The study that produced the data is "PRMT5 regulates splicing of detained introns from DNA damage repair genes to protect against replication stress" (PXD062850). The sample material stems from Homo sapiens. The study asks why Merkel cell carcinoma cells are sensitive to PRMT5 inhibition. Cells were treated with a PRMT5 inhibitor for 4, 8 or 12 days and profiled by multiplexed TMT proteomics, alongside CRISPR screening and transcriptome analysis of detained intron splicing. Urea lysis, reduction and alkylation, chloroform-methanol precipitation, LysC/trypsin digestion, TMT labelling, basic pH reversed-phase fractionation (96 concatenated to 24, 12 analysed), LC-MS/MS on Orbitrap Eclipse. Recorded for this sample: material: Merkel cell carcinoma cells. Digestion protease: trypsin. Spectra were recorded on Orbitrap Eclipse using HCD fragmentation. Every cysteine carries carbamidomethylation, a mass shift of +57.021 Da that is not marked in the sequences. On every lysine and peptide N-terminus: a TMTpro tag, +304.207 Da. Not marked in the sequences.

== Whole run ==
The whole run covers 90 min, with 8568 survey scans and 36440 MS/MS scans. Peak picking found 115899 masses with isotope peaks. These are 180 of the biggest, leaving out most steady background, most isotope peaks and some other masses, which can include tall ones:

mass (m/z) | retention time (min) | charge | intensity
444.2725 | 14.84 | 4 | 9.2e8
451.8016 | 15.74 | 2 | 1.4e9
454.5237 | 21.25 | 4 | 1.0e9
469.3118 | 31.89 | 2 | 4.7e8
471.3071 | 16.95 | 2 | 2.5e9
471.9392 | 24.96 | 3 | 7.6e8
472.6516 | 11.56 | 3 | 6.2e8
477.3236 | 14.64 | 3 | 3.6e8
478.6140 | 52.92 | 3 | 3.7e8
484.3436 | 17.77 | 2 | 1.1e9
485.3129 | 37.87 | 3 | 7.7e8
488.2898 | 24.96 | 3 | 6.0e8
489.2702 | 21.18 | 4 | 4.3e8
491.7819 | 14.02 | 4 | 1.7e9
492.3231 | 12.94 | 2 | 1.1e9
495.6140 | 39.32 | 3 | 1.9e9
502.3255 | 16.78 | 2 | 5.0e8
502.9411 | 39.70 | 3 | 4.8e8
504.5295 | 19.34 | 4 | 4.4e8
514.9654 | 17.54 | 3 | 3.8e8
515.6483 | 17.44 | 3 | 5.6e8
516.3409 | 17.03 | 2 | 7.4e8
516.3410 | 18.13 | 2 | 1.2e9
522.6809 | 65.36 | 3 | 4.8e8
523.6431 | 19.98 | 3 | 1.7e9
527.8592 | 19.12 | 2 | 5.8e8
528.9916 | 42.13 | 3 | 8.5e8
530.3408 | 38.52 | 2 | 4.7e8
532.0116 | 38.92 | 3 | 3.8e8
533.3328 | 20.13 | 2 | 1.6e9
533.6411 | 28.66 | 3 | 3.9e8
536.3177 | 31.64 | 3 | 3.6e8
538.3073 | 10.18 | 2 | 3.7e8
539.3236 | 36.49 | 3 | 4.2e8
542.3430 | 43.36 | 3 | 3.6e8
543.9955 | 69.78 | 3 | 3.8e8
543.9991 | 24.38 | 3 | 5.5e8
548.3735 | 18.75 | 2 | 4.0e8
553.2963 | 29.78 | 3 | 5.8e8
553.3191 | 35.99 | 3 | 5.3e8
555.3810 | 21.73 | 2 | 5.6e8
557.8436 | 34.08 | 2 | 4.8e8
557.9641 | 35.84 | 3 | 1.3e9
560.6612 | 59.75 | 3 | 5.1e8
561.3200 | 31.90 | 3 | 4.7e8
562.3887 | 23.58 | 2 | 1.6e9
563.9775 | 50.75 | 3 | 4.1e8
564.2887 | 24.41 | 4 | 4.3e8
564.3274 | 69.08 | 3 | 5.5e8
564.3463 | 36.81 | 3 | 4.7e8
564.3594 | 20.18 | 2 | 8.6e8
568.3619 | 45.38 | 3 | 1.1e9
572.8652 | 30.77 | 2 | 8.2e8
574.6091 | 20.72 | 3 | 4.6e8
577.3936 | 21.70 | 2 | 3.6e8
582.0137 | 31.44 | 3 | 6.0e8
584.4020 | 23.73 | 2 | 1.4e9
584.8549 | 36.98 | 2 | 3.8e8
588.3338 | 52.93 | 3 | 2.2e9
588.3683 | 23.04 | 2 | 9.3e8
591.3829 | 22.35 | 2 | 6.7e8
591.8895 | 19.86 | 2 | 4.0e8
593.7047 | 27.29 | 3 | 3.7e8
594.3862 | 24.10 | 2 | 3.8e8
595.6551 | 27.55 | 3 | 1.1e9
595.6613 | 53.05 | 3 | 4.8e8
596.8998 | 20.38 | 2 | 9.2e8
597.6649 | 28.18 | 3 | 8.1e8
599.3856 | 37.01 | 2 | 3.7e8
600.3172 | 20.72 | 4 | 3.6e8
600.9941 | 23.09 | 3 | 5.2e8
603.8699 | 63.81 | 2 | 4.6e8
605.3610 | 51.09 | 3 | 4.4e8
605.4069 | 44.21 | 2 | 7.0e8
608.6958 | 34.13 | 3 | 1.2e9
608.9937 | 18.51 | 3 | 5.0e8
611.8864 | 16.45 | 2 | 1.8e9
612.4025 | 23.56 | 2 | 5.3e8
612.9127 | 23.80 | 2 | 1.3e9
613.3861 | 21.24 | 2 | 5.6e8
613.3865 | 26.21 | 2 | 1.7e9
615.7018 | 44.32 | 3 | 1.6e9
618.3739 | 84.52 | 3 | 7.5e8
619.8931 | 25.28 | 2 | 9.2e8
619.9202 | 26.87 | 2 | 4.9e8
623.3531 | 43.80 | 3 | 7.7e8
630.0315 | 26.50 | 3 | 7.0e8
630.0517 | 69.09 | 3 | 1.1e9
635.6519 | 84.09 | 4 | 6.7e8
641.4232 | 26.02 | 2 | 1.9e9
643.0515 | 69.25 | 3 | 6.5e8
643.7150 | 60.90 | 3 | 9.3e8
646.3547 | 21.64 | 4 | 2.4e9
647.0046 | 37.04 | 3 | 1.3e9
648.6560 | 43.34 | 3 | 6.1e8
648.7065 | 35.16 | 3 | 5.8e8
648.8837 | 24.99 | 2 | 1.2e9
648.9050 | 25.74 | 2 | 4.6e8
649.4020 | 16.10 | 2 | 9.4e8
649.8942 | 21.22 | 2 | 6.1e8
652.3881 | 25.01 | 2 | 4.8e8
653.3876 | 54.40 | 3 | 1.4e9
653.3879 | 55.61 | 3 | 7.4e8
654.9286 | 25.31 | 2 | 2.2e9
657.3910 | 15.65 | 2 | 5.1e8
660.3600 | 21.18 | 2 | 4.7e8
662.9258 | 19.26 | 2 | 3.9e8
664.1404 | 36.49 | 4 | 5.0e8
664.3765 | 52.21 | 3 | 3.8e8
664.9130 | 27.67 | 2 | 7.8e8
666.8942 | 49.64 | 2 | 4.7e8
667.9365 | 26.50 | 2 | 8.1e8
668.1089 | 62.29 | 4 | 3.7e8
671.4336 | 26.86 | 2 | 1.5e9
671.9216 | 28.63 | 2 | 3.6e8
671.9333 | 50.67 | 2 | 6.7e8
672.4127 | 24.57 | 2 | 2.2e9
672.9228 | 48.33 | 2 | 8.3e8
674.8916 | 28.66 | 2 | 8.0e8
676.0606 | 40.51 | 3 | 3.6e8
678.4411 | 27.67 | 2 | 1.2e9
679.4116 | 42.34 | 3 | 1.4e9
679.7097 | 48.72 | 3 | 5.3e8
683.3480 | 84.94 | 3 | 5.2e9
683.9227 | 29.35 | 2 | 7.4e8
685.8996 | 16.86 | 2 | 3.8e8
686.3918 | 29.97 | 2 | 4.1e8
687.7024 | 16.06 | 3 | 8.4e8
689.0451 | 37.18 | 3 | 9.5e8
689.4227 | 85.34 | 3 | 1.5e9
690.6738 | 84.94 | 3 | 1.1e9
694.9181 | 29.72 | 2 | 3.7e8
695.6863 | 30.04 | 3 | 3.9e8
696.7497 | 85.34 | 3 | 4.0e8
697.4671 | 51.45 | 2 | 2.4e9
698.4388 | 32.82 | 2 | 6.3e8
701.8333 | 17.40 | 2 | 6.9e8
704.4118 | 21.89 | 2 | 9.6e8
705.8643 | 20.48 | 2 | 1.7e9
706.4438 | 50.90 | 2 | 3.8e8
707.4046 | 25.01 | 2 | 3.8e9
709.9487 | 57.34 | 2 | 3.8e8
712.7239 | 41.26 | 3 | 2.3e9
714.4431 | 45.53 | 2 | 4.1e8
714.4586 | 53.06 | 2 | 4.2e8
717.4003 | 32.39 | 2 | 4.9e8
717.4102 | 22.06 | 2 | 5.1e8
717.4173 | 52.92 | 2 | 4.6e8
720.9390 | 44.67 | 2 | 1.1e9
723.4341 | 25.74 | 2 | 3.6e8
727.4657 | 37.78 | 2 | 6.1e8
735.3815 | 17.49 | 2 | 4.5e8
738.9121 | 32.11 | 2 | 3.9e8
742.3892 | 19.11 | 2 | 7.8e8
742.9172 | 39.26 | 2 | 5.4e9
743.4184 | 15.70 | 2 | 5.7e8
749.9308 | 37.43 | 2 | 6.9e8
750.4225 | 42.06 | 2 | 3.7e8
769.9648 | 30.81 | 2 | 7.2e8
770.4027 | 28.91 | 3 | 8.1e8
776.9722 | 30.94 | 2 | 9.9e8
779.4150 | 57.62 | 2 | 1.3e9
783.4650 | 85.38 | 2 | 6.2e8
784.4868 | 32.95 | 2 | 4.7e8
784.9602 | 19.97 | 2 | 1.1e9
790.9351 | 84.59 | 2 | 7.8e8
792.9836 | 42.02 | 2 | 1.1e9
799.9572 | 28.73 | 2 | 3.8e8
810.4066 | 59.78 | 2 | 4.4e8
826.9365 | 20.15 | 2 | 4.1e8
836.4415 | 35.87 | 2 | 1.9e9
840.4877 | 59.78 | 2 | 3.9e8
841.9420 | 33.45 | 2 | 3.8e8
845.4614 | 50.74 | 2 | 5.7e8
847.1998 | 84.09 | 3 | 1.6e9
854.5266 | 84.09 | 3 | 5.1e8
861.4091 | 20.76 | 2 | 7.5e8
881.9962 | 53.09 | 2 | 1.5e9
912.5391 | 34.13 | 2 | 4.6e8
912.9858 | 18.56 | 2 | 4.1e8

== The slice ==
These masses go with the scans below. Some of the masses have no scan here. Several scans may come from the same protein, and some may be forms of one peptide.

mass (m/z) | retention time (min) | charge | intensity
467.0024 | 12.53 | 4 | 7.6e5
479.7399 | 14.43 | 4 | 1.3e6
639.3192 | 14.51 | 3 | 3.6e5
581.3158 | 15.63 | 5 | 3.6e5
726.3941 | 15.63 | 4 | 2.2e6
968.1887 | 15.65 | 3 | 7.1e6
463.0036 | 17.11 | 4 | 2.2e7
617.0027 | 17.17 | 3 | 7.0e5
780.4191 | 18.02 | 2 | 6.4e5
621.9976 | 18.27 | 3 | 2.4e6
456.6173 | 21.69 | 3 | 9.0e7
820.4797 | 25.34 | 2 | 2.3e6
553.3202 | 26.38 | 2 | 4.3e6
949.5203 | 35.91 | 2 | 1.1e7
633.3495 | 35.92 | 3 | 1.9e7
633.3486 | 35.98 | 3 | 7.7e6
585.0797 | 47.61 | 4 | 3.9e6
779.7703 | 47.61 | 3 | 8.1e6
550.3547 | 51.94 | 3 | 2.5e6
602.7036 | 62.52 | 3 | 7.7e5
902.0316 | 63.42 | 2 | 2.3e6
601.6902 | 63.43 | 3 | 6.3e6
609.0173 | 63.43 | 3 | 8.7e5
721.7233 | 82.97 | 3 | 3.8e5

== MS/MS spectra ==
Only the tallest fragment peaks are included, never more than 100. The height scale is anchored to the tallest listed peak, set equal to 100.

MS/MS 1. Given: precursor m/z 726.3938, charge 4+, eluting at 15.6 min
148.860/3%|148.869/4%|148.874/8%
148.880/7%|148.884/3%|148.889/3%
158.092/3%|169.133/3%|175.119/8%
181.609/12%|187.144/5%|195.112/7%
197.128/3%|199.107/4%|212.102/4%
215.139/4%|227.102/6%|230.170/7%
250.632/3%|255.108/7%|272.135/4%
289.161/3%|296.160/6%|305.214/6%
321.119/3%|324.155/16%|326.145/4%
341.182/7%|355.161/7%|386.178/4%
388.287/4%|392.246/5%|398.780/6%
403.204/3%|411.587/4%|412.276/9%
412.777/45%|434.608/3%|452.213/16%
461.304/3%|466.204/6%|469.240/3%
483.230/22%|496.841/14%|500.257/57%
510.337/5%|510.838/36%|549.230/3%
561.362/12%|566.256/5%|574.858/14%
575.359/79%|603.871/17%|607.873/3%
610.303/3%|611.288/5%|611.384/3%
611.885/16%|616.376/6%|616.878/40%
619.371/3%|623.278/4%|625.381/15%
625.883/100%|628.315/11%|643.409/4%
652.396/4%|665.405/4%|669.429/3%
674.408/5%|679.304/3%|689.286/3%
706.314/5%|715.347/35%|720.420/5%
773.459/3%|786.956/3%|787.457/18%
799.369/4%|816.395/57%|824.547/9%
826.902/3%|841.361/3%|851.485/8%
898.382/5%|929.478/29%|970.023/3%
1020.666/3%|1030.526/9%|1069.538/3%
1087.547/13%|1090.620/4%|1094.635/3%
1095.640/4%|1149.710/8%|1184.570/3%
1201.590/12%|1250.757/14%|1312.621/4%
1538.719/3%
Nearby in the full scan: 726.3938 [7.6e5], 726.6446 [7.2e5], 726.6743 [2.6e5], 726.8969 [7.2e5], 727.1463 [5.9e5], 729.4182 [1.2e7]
Annotation: 175.119 -> y1, 289.161 -> y2, 403.204 -> y3, 500.257 -> y4, 250.632 -> y4++, 628.315 -> y5, 715.347 -> y6, 816.395 -> y7, 929.478 -> y8, 1030.526 -> y9, 1087.547 -> y10, 1201.590 -> y11, 826.902 -> y15++, 392.246 -> b1, 824.547 -> b2, 412.777 -> b2++, 461.304 -> b3++, 1020.666 -> b4, 510.838 -> b4++, 1149.710 -> b5, 575.359 -> b5++, 1250.757 -> b6, 625.883 -> b6++, 674.408 -> b7++, 787.457 -> b9++, 851.485 -> b10++, 158.092 -> y1-NH3, 272.135 -> y2-NH3, 386.178 -> y3-NH3, 483.230 -> y4-NH3, 611.288 -> y5-NH3, 799.369 -> y7-NH3, 1069.538 -> y10-H2O, 1184.570 -> y11-NH3, 1312.621 -> y12-NH3, 1538.719 -> y14-NH3, 616.878 -> b6-H2O++, 665.405 -> b7-H2O++, 169.133 -> internal-PV-CO, 187.144 -> internal-TL-CO, 195.112 -> internal-PP, 197.128 -> internal-PV, 199.107 -> internal-TP, 212.102 -> internal-PN, 215.139 -> internal-TL, 227.102 -> internal-PE, 296.160 -> internal-TPP, 324.155 -> internal-PPE, 326.145 -> internal-PNN, 355.161 -> internal-PEQ, 452.213 -> internal-PPEQ, 566.256 -> internal-PPEQN, 623.278 -> internal-PPEQNG, 305.214 -> intact tag
Peptide matches:
* SKPVETPPEQNGTLTSQPNNR: 0.99
Source protein: Synaptosomal-associated protein 29 (SNAP29, O95721)

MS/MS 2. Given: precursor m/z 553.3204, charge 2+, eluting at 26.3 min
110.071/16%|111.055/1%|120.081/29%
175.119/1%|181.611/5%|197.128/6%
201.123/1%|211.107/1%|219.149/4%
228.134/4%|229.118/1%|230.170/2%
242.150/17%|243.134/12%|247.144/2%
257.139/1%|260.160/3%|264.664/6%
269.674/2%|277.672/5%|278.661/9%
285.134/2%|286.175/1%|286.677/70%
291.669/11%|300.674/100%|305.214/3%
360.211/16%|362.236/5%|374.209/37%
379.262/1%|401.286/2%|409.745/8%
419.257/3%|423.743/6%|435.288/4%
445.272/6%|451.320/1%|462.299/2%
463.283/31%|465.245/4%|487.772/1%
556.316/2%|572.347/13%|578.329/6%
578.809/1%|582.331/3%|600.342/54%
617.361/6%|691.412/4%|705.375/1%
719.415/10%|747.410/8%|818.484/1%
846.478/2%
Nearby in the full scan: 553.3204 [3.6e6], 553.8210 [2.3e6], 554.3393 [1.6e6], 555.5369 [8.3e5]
Annotation: 260.160 -> y2, 362.236 -> b1, 463.283 -> b2, 600.342 -> b3, 747.410 -> b4, 374.209 -> b4++, 846.478 -> b5, 423.743 -> b5++, 487.772 -> b6++, 242.150 -> y2-H2O, 243.134 -> y2-NH3, 445.272 -> b2-H2O, 582.331 -> b3-H2O, 435.288 -> a2, 572.347 -> a3, 719.415 -> a4, 818.484 -> a5, 219.149 -> internal-FV-CO, 228.134 -> internal-VQ, 247.144 -> internal-FV, 257.139 -> internal-HF-CO, 285.134 -> internal-HF, 110.071 -> imm H, 120.081 -> imm F, 305.214 -> intact tag
Peptide matches:
* GTHFVQL: 0.98
Source protein: Methylcrotonoyl-CoA carboxylase beta chain, mitochondrial (MCCC2, Q9HCC0)

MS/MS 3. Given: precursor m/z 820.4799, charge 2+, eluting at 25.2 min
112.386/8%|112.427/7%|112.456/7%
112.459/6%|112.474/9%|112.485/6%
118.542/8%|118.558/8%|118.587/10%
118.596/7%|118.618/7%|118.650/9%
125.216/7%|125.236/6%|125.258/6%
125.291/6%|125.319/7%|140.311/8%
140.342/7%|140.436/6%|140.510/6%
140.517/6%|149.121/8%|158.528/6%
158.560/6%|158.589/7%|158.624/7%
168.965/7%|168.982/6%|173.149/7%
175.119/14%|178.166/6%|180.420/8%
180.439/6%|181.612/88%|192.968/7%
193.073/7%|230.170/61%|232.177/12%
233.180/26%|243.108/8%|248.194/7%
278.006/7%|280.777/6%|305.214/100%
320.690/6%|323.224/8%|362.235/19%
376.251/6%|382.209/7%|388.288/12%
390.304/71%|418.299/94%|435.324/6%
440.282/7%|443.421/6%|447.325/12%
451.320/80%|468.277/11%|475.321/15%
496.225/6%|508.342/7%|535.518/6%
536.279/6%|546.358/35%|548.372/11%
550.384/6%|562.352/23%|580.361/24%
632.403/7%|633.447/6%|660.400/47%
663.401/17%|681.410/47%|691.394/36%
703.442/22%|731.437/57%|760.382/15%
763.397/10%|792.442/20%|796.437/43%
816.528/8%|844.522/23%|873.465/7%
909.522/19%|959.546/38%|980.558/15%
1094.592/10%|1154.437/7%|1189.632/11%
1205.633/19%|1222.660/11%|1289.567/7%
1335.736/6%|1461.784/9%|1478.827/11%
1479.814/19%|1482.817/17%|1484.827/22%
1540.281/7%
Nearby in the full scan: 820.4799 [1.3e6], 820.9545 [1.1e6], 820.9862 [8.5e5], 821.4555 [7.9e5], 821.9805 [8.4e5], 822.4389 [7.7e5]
Annotation: 451.320 -> y1, 580.361 -> y2, 681.410 -> y3, 796.437 -> y4, 909.522 -> y5, 980.558 -> y6, 1094.592 -> y7, 1222.660 -> y8, 418.299 -> b1, 546.358 -> b2, 660.400 -> b3, 731.437 -> b4, 844.522 -> b5, 959.546 -> b6, 1189.632 -> b8, 562.352 -> y2-H2O, 663.401 -> y3-H2O, 1205.633 -> y8-NH3, 390.304 -> a1, 632.403 -> a3, 703.442 -> a4, 816.528 -> a5, 243.108 -> internal-QN, 305.214 -> intact tag
Peptide matches:
* IQNAIDTEK: 0.99
Source protein: ATP synthase peripheral stalk subunit b, mitochondrial (ATP5PB, P24539)

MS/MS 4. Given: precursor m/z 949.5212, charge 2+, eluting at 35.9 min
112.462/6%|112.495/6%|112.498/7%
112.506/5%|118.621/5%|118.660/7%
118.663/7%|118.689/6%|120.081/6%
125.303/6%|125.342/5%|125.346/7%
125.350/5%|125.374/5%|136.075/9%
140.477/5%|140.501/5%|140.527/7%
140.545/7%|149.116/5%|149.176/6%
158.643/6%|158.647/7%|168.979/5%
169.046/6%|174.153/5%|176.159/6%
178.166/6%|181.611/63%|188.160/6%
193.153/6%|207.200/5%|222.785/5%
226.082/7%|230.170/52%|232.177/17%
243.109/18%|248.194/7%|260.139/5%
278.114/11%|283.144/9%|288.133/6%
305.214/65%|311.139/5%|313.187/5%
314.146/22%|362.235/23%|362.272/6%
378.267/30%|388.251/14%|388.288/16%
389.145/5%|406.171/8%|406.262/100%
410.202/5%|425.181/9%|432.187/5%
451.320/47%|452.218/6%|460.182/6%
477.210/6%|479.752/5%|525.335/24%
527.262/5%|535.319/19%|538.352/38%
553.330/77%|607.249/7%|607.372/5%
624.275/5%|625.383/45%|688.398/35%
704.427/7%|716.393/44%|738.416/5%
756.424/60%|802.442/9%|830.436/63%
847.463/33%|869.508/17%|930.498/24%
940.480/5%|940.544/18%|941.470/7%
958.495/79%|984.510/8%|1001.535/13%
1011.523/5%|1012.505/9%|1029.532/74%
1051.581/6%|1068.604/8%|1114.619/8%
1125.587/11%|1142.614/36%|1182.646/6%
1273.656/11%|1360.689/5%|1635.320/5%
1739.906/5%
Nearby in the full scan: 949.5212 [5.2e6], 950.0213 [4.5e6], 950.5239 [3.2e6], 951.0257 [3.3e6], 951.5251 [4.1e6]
Annotation: 451.320 -> y1, 538.352 -> y2, 625.383 -> y3, 756.424 -> y4, 869.508 -> y5, 940.544 -> y6, 1068.604 -> y7, 1182.646 -> y8, 406.262 -> b1, 553.330 -> b2, 716.393 -> b3, 830.436 -> b4, 958.495 -> b5, 1029.532 -> b6, 1142.614 -> b7, 1273.656 -> b8, 1360.689 -> b9, 607.372 -> y3-H2O, 738.416 -> y4-H2O, 1051.581 -> y7-NH3, 535.319 -> b2-H2O, 940.480 -> b5-H2O, 941.470 -> b5-NH3, 1011.523 -> b6-H2O, 1012.505 -> b6-NH3, 1125.587 -> b7-NH3, 378.267 -> a1, 525.335 -> a2, 688.398 -> a3, 802.442 -> a4, 930.498 -> a5, 1001.535 -> a6, 1114.619 -> a7, 243.109 -> internal-NQ, 278.114 -> internal-YN, 283.144 -> internal-FY-CO, 311.139 -> internal-FY, 313.187 -> internal-QAI, 314.146 -> internal-NQA, 406.171 -> internal-YNQ, 425.181 -> internal-FYN, 477.210 -> internal-YNQA, 120.081 -> imm F, 136.075 -> imm Y, 305.214 -> intact tag
Peptide matches:
* TFYNQAIMSSK: 0.99
Source protein: Methylcrotonoyl-CoA carboxylase beta chain, mitochondrial (MCCC2, Q9HCC0)

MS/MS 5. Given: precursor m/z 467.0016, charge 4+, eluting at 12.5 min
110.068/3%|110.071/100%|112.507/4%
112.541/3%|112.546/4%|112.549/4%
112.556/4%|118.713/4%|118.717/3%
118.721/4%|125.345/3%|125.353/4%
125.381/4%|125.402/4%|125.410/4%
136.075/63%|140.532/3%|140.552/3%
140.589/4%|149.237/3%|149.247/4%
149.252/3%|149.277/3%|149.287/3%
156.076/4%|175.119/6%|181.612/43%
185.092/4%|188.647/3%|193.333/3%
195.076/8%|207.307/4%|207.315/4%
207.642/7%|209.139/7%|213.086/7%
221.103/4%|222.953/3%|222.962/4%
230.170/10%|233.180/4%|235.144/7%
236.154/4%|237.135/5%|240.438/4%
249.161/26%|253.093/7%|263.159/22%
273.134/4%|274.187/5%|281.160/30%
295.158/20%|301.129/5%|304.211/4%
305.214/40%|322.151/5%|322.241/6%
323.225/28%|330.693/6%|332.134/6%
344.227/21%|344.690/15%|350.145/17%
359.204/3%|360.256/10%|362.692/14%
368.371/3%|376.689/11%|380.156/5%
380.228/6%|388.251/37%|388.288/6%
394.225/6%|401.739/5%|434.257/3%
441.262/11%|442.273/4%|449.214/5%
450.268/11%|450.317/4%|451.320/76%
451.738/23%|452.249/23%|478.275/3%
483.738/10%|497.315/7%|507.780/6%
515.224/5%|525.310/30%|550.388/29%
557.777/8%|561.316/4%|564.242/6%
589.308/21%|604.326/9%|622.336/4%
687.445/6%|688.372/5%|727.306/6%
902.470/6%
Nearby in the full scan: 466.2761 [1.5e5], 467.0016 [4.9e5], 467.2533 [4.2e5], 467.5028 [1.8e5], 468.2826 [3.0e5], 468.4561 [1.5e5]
Annotation: 451.320 -> y1, 550.388 -> y2, 687.445 -> y3, 344.227 -> y3++, 401.739 -> y4++, 450.268 -> y5++, 507.780 -> y6++, 452.249 -> b1, 589.308 -> b2, 295.158 -> b2++, 376.689 -> b3++, 483.738 -> b5++, 441.262 -> y5-H2O++, 525.310 -> b2-CH4SO, 688.372 -> b3-CH4SO, 902.470 -> b5-CH4SO, 561.316 -> a2, 622.336 -> precursor+++, 350.145 -> internal-PDH, 449.214 -> internal-PDHV, 515.224 -> internal-HYVD, 110.071 -> imm H, 136.075 -> imm Y, 305.214 -> intact tag
Peptide matches:
* M[Oxidation]HYVDPDHVK: 0.99
Source protein: Lactosylceramide alpha-2,3-sialyltransferase (ST3GAL5, Q9UNP4)

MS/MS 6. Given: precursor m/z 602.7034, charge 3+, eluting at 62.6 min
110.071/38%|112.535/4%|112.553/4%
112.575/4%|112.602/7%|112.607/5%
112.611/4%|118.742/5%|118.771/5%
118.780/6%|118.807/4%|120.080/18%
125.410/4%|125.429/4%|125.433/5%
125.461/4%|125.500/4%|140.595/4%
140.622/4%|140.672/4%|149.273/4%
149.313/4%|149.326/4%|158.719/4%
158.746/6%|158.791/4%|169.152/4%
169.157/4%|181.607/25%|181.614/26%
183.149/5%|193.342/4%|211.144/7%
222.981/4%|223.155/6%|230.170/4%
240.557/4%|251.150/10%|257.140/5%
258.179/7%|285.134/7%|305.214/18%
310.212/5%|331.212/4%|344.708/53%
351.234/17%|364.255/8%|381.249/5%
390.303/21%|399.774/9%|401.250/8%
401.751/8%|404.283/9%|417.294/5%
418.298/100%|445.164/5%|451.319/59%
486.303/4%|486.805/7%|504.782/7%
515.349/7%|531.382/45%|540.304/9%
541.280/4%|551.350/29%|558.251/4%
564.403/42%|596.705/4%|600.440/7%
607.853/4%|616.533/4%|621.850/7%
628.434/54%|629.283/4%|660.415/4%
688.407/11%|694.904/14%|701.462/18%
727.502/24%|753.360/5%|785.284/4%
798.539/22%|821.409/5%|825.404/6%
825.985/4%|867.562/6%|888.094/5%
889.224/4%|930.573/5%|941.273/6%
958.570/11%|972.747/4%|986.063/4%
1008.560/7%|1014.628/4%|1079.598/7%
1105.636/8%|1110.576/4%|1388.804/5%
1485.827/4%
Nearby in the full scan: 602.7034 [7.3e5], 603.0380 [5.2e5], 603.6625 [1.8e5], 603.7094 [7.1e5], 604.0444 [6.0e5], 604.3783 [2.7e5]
Annotation: 451.319 -> y1, 564.403 -> y2, 701.462 -> y3, 351.234 -> y3++, 1008.560 -> y5, 504.782 -> y5++, 1079.598 -> y6, 540.304 -> y6++, 1388.804 -> y9, 694.904 -> y9++, 418.298 -> b1, 515.349 -> b2, 628.434 -> b3, 727.502 -> b4, 798.539 -> b5, 958.570 -> b6, 1105.636 -> b7, 621.850 -> b8++, 390.303 -> a1, 600.440 -> a3, 930.573 -> a6, 596.705 -> precursor-H2O+++, 183.149 -> internal-PI-CO, 211.144 -> internal-PI, 223.155 -> internal-HL-CO, 251.150 -> internal-HL, 257.140 -> internal-FH-CO, 285.134 -> internal-FH, 310.212 -> internal-PIV, 381.249 -> internal-PIVA, 445.164 -> internal-CFH, 541.280 -> internal-PIVAC, 558.251 -> internal-CFHL, 110.071 -> imm H, 120.080 -> imm F, 305.214 -> intact tag
Peptide matches:
* LPIVACFHLK: 0.99
Source protein: Ubiquitin carboxyl-terminal hydrolase 22 (USP22, Q9UPT9) (or a close relative)

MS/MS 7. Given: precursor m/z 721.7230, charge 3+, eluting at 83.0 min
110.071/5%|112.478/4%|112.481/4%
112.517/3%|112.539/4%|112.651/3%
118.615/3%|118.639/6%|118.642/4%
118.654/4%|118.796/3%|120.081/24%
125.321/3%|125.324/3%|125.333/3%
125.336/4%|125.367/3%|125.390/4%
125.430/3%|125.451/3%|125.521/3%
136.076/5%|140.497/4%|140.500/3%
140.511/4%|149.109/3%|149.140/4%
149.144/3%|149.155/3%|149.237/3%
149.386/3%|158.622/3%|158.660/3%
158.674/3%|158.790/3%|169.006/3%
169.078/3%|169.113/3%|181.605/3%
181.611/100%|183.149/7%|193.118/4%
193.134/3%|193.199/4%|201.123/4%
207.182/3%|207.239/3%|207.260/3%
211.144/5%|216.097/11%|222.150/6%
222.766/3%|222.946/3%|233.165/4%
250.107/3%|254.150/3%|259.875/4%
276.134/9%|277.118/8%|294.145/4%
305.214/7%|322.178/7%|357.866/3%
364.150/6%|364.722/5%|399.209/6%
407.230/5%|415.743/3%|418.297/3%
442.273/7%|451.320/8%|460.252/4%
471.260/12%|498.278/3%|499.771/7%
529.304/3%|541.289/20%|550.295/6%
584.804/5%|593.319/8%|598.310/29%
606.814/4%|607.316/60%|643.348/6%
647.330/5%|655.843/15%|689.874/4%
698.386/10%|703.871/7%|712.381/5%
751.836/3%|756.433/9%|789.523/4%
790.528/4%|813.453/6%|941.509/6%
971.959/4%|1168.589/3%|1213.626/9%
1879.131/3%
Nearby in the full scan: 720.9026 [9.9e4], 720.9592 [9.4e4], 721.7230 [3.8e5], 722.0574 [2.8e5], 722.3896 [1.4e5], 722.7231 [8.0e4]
Annotation: 294.145 -> y2, 442.273 -> b1, 529.304 -> b2, 643.348 -> b3, 322.178 -> b3++, 756.433 -> b4, 813.453 -> b5, 407.230 -> b5++, 941.509 -> b6, 471.260 -> b6++, 499.771 -> b7++, 550.295 -> b8++, 1213.626 -> b9, 607.316 -> b9++, 655.843 -> b10++, 712.381 -> b11++, 276.134 -> y2-H2O, 277.118 -> y2-NH3, 364.150 -> y3-NH3, 541.289 -> b8-H2O++, 598.310 -> b9-H2O++, 647.330 -> b10-NH3++, 703.871 -> b11-NH3++, 110.071 -> imm H, 120.081 -> imm F, 305.214 -> intact tag
Peptide matches:
* HSNLGQGTNPLVFLSQF: 0.99
Source protein: HAUS augmin-like complex subunit 3 (HAUS3, Q68CZ6)

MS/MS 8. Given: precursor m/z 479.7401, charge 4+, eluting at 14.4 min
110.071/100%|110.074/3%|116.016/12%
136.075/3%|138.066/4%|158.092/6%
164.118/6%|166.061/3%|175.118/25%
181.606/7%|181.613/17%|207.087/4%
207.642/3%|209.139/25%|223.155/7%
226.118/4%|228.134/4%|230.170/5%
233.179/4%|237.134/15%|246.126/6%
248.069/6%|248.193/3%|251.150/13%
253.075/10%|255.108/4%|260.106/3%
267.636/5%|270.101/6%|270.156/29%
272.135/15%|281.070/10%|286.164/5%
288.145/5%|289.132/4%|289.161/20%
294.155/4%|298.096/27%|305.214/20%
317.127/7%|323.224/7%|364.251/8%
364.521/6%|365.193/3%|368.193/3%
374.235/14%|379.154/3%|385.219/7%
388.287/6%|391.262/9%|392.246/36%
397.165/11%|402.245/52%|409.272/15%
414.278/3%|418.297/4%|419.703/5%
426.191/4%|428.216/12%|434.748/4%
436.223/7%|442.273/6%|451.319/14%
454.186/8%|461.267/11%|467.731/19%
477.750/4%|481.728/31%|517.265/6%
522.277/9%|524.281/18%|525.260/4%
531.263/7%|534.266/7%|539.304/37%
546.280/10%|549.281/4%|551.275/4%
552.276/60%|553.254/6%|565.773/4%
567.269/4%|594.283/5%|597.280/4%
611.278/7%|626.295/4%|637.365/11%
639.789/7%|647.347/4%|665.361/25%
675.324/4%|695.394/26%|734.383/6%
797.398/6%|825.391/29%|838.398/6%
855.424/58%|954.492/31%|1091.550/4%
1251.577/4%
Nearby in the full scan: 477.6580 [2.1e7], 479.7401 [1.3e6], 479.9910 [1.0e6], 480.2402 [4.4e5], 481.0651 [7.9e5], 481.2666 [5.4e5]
Annotation: 175.118 -> y1, 289.161 -> y2, 402.245 -> y3, 539.304 -> y4, 270.156 -> y4++, 695.394 -> y6, 855.424 -> y7, 428.216 -> y7++, 954.492 -> y8, 477.750 -> y8++, 1091.550 -> y9, 546.280 -> y9++, 364.521 -> y9+++, 1251.577 -> y10, 626.295 -> y10++, 392.246 -> b1, 552.276 -> b2, 665.361 -> b3, 825.391 -> b4, 481.728 -> b5++, 531.263 -> b6++, 611.278 -> b7++, 639.789 -> b8++, 158.092 -> y1-NH3, 272.135 -> y2-NH3, 385.219 -> y3-NH3, 522.277 -> y4-NH3, 838.398 -> y7-NH3, 419.703 -> y7-NH3++, 534.266 -> b2-H2O, 647.347 -> b3-H2O, 364.251 -> a1, 524.281 -> a2, 637.365 -> a3, 797.398 -> a4, 209.139 -> internal-HV-CO, 223.155 -> internal-HL-CO, 228.134 -> internal-LN, 237.134 -> internal-HV, 251.150 -> internal-HL, 260.106 -> internal-VC, 270.101 -> internal-CH-CO, 294.155 -> internal-GVH, 298.096 -> internal-CH, 317.127 -> internal-VCG, 365.193 -> internal-HLN, 397.165 -> internal-CHV, 454.186 -> internal-HVCG, 110.071 -> imm H, 305.214 -> intact tag
Peptide matches:
* SCICHVCGVHLNR: 0.99
Source protein: Ubiquitin carboxyl-terminal hydrolase 22 (USP22, Q9UPT9)

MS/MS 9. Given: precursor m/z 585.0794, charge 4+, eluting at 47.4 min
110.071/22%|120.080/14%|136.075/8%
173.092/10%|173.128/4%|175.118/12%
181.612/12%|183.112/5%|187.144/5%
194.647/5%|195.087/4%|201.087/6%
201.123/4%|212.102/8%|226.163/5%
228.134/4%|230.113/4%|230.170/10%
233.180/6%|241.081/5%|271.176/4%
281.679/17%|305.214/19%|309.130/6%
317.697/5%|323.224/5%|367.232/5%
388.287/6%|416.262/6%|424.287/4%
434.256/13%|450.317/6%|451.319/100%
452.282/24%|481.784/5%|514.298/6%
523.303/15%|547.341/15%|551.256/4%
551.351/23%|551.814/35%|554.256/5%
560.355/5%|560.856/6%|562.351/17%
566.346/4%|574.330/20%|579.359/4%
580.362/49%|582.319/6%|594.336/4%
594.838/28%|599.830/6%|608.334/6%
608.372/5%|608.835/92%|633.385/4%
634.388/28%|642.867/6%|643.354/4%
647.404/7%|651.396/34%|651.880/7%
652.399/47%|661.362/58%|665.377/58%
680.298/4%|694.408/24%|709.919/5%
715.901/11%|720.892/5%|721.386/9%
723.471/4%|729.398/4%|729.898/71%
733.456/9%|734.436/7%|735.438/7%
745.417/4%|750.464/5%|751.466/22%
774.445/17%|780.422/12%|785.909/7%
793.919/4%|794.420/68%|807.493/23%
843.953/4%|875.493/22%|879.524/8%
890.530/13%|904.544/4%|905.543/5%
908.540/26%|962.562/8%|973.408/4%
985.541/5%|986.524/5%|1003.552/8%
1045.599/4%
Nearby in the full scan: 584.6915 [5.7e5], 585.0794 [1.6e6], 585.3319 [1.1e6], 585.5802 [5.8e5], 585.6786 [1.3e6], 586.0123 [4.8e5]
Annotation: 451.319 -> y1, 226.163 -> y1++, 580.362 -> y2, 651.396 -> y3, 750.464 -> y4, 434.256 -> b1, 547.341 -> b2, 694.408 -> b3, 807.493 -> b4, 908.540 -> b5, 1045.599 -> b6, 523.303 -> b6++, 551.814 -> b7++, 608.835 -> b8++, 665.377 -> b9++, 729.898 -> b10++, 794.420 -> b11++, 843.953 -> b12++, 562.351 -> y2-H2O, 281.679 -> y2-H2O++, 633.385 -> y3-H2O, 890.530 -> b5-H2O, 514.298 -> b6-H2O++, 599.830 -> b8-H2O++, 720.892 -> b10-H2O++, 721.386 -> b10-NH3++, 785.909 -> b11-NH3++, 173.092 -> internal-AE-CO, 195.087 -> internal-HG, 201.087 -> internal-AE, 228.134 -> internal-NL, 309.130 -> internal-HGN, 110.071 -> imm H, 120.080 -> imm F, 305.214 -> intact tag
Peptide matches:
* ELFLTHGNLEEVAEK: 0.99
Source protein: HAUS augmin-like complex subunit 3 (HAUS3, Q68CZ6)

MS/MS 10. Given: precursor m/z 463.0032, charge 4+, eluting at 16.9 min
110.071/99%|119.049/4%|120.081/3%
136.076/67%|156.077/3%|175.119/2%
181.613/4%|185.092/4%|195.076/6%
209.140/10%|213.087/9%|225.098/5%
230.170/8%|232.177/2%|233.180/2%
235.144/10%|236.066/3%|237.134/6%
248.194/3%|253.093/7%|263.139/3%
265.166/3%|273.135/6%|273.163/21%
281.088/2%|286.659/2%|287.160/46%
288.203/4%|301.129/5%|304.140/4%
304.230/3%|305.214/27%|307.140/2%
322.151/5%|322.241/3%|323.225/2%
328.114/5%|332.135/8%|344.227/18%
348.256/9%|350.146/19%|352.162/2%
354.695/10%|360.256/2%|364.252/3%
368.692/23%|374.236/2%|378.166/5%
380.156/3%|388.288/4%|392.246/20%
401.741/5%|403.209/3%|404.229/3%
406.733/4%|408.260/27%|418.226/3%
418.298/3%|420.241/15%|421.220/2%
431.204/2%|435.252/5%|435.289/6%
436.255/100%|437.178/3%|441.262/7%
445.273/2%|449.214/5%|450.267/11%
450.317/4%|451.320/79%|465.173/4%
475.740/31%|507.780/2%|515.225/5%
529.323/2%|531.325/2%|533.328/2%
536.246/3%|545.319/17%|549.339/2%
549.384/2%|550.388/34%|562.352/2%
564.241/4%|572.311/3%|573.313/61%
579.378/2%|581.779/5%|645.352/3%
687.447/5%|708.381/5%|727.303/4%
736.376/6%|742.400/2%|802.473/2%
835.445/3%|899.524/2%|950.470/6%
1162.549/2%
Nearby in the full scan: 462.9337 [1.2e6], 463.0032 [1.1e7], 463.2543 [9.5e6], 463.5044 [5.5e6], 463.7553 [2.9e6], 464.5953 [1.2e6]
Relative to scan 5, this peptide measures about 15.99 Da lighter. Shared peaks include that scan's y1, y2, y3, y3++, y4++, y5++ and y6++. Shifted by that mass, divided by the ion's charge: that scan's b1 to 436.255, b2 to 573.313, b2++ to 287.160, b3++ to 368.692, b5++ to 475.740.
Annotation: 451.320 -> y1, 550.388 -> y2, 687.447 -> y3, 344.227 -> y3++, 802.473 -> y4, 401.741 -> y4++, 899.524 -> y5, 450.267 -> y5++, 507.780 -> y6++, 436.255 -> b1, 573.313 -> b2, 287.160 -> b2++, 736.376 -> b3, 368.692 -> b3++, 835.445 -> b4, 418.226 -> b4++, 950.470 -> b5, 475.740 -> b5++, 1162.549 -> b7, 581.779 -> b7++, 441.262 -> y5-H2O++, 408.260 -> a1, 545.319 -> a2, 708.381 -> a3, 185.092 -> internal-DP-CO, 209.140 -> internal-HV-CO, 213.087 -> internal-DP, 225.098 -> internal-DH-CO, 235.144 -> internal-YV-CO, 237.134 -> internal-HV, 253.093 -> internal-DH, 263.139 -> internal-YV, 273.135 -> internal-HY-CO, 301.129 -> internal-HY, 328.114 -> internal-DPD, 350.146 -> internal-PDH, 352.162 -> internal-DHV, 378.166 -> internal-YVD, 449.214 -> internal-PDHV, 465.173 -> internal-DPDH, 515.225 -> internal-HYVD, 110.071 -> imm H, 136.076 -> imm Y, 305.214 -> intact tag
Peptide matches:
* MHYVDPDHVK: 0.99
Source protein: Lactosylceramide alpha-2,3-sialyltransferase (ST3GAL5, Q9UNP4)

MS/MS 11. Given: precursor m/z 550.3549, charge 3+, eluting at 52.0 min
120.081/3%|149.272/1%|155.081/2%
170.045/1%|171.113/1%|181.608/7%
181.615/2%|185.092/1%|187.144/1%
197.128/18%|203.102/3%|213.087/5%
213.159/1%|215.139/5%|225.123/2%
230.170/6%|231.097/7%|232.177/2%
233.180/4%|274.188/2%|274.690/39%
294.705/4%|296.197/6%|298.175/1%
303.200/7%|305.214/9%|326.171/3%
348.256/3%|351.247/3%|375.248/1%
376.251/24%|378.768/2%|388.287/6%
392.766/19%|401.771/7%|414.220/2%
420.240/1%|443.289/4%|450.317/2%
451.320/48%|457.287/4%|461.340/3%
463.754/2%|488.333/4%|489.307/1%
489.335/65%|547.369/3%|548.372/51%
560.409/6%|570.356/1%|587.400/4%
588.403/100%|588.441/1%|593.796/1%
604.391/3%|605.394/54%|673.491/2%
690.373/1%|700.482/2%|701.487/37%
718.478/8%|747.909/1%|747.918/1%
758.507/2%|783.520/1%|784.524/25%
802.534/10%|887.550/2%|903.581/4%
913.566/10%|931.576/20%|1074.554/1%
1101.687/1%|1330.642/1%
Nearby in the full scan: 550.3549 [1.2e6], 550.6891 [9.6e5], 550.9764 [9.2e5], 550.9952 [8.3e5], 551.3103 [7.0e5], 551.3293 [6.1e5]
Annotation: 451.320 -> y1, 548.372 -> y2, 274.690 -> y2++, 605.394 -> y3, 303.200 -> y3++, 718.478 -> y4, 376.251 -> b1, 489.335 -> b2, 588.403 -> b3, 701.487 -> b4, 802.534 -> b5, 931.576 -> b6, 1101.687 -> b8, 784.524 -> b5-H2O, 913.566 -> b6-H2O, 348.256 -> a1, 461.340 -> a2, 560.409 -> a3, 673.491 -> a4, 903.581 -> a6, 155.081 -> internal-GP, 171.113 -> internal-IG, 187.144 -> internal-LT-CO, 197.128 -> internal-LT-H2O, 203.102 -> internal-TE-CO, 213.087 -> internal-TE-H2O, 213.159 -> internal-LV, 215.139 -> internal-LT, 231.097 -> internal-TE, 305.214 -> intact tag
Peptide matches:
* ALVLTEIGPK: 0.99
Source protein: Inositol monophosphatase 2 (IMPA2, O14732)

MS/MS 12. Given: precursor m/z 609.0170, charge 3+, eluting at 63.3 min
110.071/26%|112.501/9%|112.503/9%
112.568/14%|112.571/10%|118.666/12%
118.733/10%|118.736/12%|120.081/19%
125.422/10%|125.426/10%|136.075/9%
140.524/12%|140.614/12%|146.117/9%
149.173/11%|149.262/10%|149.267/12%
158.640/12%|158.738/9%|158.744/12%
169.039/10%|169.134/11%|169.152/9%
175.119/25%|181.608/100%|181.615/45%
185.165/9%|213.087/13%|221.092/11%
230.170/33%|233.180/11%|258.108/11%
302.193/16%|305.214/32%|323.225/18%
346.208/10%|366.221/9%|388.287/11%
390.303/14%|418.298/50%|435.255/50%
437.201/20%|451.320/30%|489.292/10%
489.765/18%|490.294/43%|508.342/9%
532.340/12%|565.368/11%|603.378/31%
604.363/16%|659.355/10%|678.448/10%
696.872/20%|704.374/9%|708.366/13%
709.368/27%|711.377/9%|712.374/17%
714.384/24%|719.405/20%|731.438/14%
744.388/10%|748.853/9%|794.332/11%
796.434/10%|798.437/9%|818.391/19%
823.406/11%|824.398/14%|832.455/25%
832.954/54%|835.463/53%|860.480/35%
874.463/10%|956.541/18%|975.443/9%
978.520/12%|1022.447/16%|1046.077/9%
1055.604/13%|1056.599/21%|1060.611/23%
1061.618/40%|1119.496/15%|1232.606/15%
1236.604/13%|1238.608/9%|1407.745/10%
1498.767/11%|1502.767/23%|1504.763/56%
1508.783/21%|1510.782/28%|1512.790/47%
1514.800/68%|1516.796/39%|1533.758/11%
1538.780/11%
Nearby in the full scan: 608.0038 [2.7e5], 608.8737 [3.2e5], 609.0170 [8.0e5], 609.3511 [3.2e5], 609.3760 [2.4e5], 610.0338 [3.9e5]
Annotation: 451.320 -> y1, 508.342 -> y2, 435.255 -> y5++, 1407.745 -> y9, 704.374 -> y9++, 418.298 -> b1, 565.368 -> b2, 678.448 -> b3, 956.541 -> b5, 390.303 -> a1, 120.081 -> imm F, 136.075 -> imm Y, 305.214 -> intact tag
Peptide matches:
* LFLYDLPEGK + a sodium ion in place of a proton (+21.982 Da) (site open): 0.40
Source protein: Serine/threonine-protein kinase MRCK beta (CDC42BPB, Q9Y5S2), if the peptide is right

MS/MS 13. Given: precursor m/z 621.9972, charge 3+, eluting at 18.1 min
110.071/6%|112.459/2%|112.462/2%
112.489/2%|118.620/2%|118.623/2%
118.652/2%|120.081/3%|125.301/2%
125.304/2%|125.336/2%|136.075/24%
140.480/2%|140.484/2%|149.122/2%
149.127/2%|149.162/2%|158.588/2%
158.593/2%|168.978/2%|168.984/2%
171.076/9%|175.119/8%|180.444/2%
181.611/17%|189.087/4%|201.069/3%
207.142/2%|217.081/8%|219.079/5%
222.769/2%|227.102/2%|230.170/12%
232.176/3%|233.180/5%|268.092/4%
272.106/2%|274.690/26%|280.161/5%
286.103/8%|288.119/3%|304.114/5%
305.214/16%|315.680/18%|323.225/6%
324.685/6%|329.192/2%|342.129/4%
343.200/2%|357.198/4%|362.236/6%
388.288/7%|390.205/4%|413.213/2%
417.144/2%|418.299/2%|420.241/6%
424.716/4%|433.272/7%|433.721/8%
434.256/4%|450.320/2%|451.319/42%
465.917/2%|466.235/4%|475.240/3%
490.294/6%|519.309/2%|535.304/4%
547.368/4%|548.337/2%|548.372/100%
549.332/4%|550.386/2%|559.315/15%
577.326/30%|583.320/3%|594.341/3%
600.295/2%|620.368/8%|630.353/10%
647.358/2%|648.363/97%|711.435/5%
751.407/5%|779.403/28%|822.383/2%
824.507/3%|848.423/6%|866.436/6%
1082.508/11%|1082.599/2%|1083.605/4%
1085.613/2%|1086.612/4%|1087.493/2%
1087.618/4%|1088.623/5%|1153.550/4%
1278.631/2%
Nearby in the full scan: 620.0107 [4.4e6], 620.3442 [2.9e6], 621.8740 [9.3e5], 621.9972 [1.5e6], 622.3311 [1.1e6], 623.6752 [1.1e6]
Annotation: 451.319 -> y1, 548.372 -> y2, 274.690 -> y2++, 711.435 -> y3, 362.236 -> b1, 433.272 -> b2, 490.294 -> b3, 577.326 -> b4, 648.363 -> b5, 779.403 -> b6, 866.436 -> b7, 1082.508 -> b9, 1153.550 -> b10, 600.295 -> y8-NH3++, 559.315 -> b4-H2O, 630.353 -> b5-H2O, 848.423 -> b7-H2O, 549.332 -> a4, 620.368 -> a5, 751.407 -> a6, 171.076 -> internal-ST-H2O, 189.087 -> internal-ST, 201.069 -> internal-MS-H2O, 217.081 -> internal-TD, 219.079 -> internal-MS, 286.103 -> internal-STD-H2O, 288.119 -> internal-TDA, 304.114 -> internal-STD, 136.075 -> imm Y, 305.214 -> intact tag
Peptide matches:
* GAGSAMSTDAYPK: 0.99
Source protein: Synaptosomal-associated protein 29 (SNAP29, O95721)

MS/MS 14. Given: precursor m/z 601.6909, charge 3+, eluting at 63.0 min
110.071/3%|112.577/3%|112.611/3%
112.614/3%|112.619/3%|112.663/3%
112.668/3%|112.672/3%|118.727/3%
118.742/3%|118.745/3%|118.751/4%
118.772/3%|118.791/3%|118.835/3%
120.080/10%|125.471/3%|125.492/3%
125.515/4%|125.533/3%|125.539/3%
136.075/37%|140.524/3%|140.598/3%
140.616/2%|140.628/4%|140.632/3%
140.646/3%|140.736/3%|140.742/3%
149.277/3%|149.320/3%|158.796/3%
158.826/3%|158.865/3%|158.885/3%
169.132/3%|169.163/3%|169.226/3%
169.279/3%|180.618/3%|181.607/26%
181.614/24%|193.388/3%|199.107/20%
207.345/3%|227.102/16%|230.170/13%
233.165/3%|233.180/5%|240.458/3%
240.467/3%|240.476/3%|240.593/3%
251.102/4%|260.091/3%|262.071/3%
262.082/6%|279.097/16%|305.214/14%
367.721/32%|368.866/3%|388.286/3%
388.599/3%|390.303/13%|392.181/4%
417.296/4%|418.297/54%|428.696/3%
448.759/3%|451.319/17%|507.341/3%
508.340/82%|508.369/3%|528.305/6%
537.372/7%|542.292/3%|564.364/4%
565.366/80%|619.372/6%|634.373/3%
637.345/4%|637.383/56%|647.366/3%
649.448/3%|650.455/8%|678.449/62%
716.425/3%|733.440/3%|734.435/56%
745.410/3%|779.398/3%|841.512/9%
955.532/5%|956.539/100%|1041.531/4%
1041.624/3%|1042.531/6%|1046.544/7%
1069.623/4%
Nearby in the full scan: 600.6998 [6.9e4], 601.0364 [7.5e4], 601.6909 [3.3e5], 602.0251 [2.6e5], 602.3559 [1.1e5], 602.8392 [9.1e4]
Annotation: 451.319 -> y1, 508.340 -> y2, 637.383 -> y3, 734.435 -> y4, 367.721 -> y4++, 418.297 -> b1, 565.366 -> b2, 678.449 -> b3, 841.512 -> b4, 956.539 -> b5, 1069.623 -> b6, 619.372 -> y3-H2O, 716.425 -> y4-H2O, 390.303 -> a1, 537.372 -> a2, 650.455 -> a3, 1041.624 -> a6, 199.107 -> internal-PE-CO, 227.102 -> internal-PE, 251.102 -> internal-YD-CO, 279.097 -> internal-YD, 392.181 -> internal-LYD, 120.080 -> imm F, 136.075 -> imm Y, 305.214 -> intact tag
Peptide matches:
* LFLYDLPEGK: 0.99
Source protein: Serine/threonine-protein kinase MRCK beta (CDC42BPB, Q9Y5S2)

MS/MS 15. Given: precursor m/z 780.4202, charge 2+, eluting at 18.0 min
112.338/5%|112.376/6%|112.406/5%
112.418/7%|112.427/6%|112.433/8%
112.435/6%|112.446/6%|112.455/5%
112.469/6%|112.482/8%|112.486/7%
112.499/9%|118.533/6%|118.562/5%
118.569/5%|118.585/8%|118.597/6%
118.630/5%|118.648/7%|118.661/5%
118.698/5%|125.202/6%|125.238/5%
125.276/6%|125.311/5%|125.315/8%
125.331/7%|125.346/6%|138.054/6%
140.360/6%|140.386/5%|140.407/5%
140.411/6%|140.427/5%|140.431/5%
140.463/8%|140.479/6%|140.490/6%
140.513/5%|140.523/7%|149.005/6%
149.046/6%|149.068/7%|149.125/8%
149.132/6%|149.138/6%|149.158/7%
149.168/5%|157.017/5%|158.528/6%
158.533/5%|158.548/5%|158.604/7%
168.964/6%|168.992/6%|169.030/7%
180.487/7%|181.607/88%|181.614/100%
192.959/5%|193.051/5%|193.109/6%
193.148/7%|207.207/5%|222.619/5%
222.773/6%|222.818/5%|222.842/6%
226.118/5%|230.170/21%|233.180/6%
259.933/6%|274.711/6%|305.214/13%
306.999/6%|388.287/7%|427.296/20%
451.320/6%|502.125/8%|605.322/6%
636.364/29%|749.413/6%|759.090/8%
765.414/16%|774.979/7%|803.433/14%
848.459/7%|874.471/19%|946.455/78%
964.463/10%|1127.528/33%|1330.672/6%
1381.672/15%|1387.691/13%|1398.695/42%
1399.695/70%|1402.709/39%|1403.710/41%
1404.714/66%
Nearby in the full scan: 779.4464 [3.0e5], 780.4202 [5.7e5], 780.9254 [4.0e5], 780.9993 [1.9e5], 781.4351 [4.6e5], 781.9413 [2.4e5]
Annotation: no ion series assigned
Peptide matches: unidentified

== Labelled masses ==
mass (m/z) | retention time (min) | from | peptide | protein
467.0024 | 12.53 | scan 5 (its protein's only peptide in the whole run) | M[Oxidation]HYVDPDHVK | ST3GAL5 (rests on one peptide)
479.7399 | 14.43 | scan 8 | SCICHVCGVHLNR | USP22
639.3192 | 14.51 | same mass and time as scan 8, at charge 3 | SCICHVCGVHLNR | USP22
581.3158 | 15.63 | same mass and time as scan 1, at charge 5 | SKPVETPPEQNGTLTSQPNNR | SNAP29
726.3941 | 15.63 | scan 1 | SKPVETPPEQNGTLTSQPNNR | SNAP29
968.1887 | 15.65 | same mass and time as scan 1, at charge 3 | SKPVETPPEQNGTLTSQPNNR | SNAP29
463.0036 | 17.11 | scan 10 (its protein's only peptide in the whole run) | MHYVDPDHVK | ST3GAL5 (rests on one peptide)
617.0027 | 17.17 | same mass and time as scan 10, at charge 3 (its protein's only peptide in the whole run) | MHYVDPDHVK | ST3GAL5 (rests on one peptide)
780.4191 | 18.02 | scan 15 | unknown | -
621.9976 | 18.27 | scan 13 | GAGSAMSTDAYPK | SNAP29
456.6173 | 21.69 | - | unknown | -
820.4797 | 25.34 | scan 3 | IQNAIDTEK | ATP5PB
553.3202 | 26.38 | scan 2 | GTHFVQL | MCCC2
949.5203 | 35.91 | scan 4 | TFYNQAIMSSK | MCCC2
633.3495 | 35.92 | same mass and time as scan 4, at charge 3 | TFYNQAIMSSK | MCCC2
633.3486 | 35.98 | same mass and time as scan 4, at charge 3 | TFYNQAIMSSK | MCCC2
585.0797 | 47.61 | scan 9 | ELFLTHGNLEEVAEK | HAUS3
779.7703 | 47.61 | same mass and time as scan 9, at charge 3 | ELFLTHGNLEEVAEK | HAUS3
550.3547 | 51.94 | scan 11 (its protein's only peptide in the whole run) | ALVLTEIGPK | IMPA2 (rests on one peptide)
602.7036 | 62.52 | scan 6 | LPIVACFHLK | USP22 (or a close relative)
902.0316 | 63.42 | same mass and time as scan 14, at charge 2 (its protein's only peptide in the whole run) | LFLYDLPEGK | CDC42BPB (rests on one peptide)
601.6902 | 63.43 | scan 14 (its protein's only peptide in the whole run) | LFLYDLPEGK | CDC42BPB (rests on one peptide)
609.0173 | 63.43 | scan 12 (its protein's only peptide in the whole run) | LFLYDLPEGK + a sodium ion in place of a proton (+21.982 Da) (site open) (only a guess) | CDC42BPB, if the peptide is right (rests on one peptide)
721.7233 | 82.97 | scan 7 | HSNLGQGTNPLVFLSQF | HAUS3

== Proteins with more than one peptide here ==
- Scans 1 and 13: 2 peptides of Synaptosomal-associated protein 29 (SNAP29, O95721). These scans cover residues 125-145 and 179-191 of its 258 residues.
- Scans 2 and 4: 2 peptides of Methylcrotonoyl-CoA carboxylase beta chain, mitochondrial (MCCC2, Q9HCC0). These scans cover residues 194-204 and 384-390 of its 563 residues.
- Scans 6 and 8: 2 peptides of Ubiquitin carboxyl-terminal hydrolase 22 (USP22, Q9UPT9). These scans cover residues 60-72 and 401-410 of its 525 residues. 1 of the peptides could also come from a close relative.
- Scans 7 and 9: 2 peptides of HAUS augmin-like complex subunit 3 (HAUS3, Q68CZ6). These scans cover residues 182-198 and 463-477 of its 603 residues.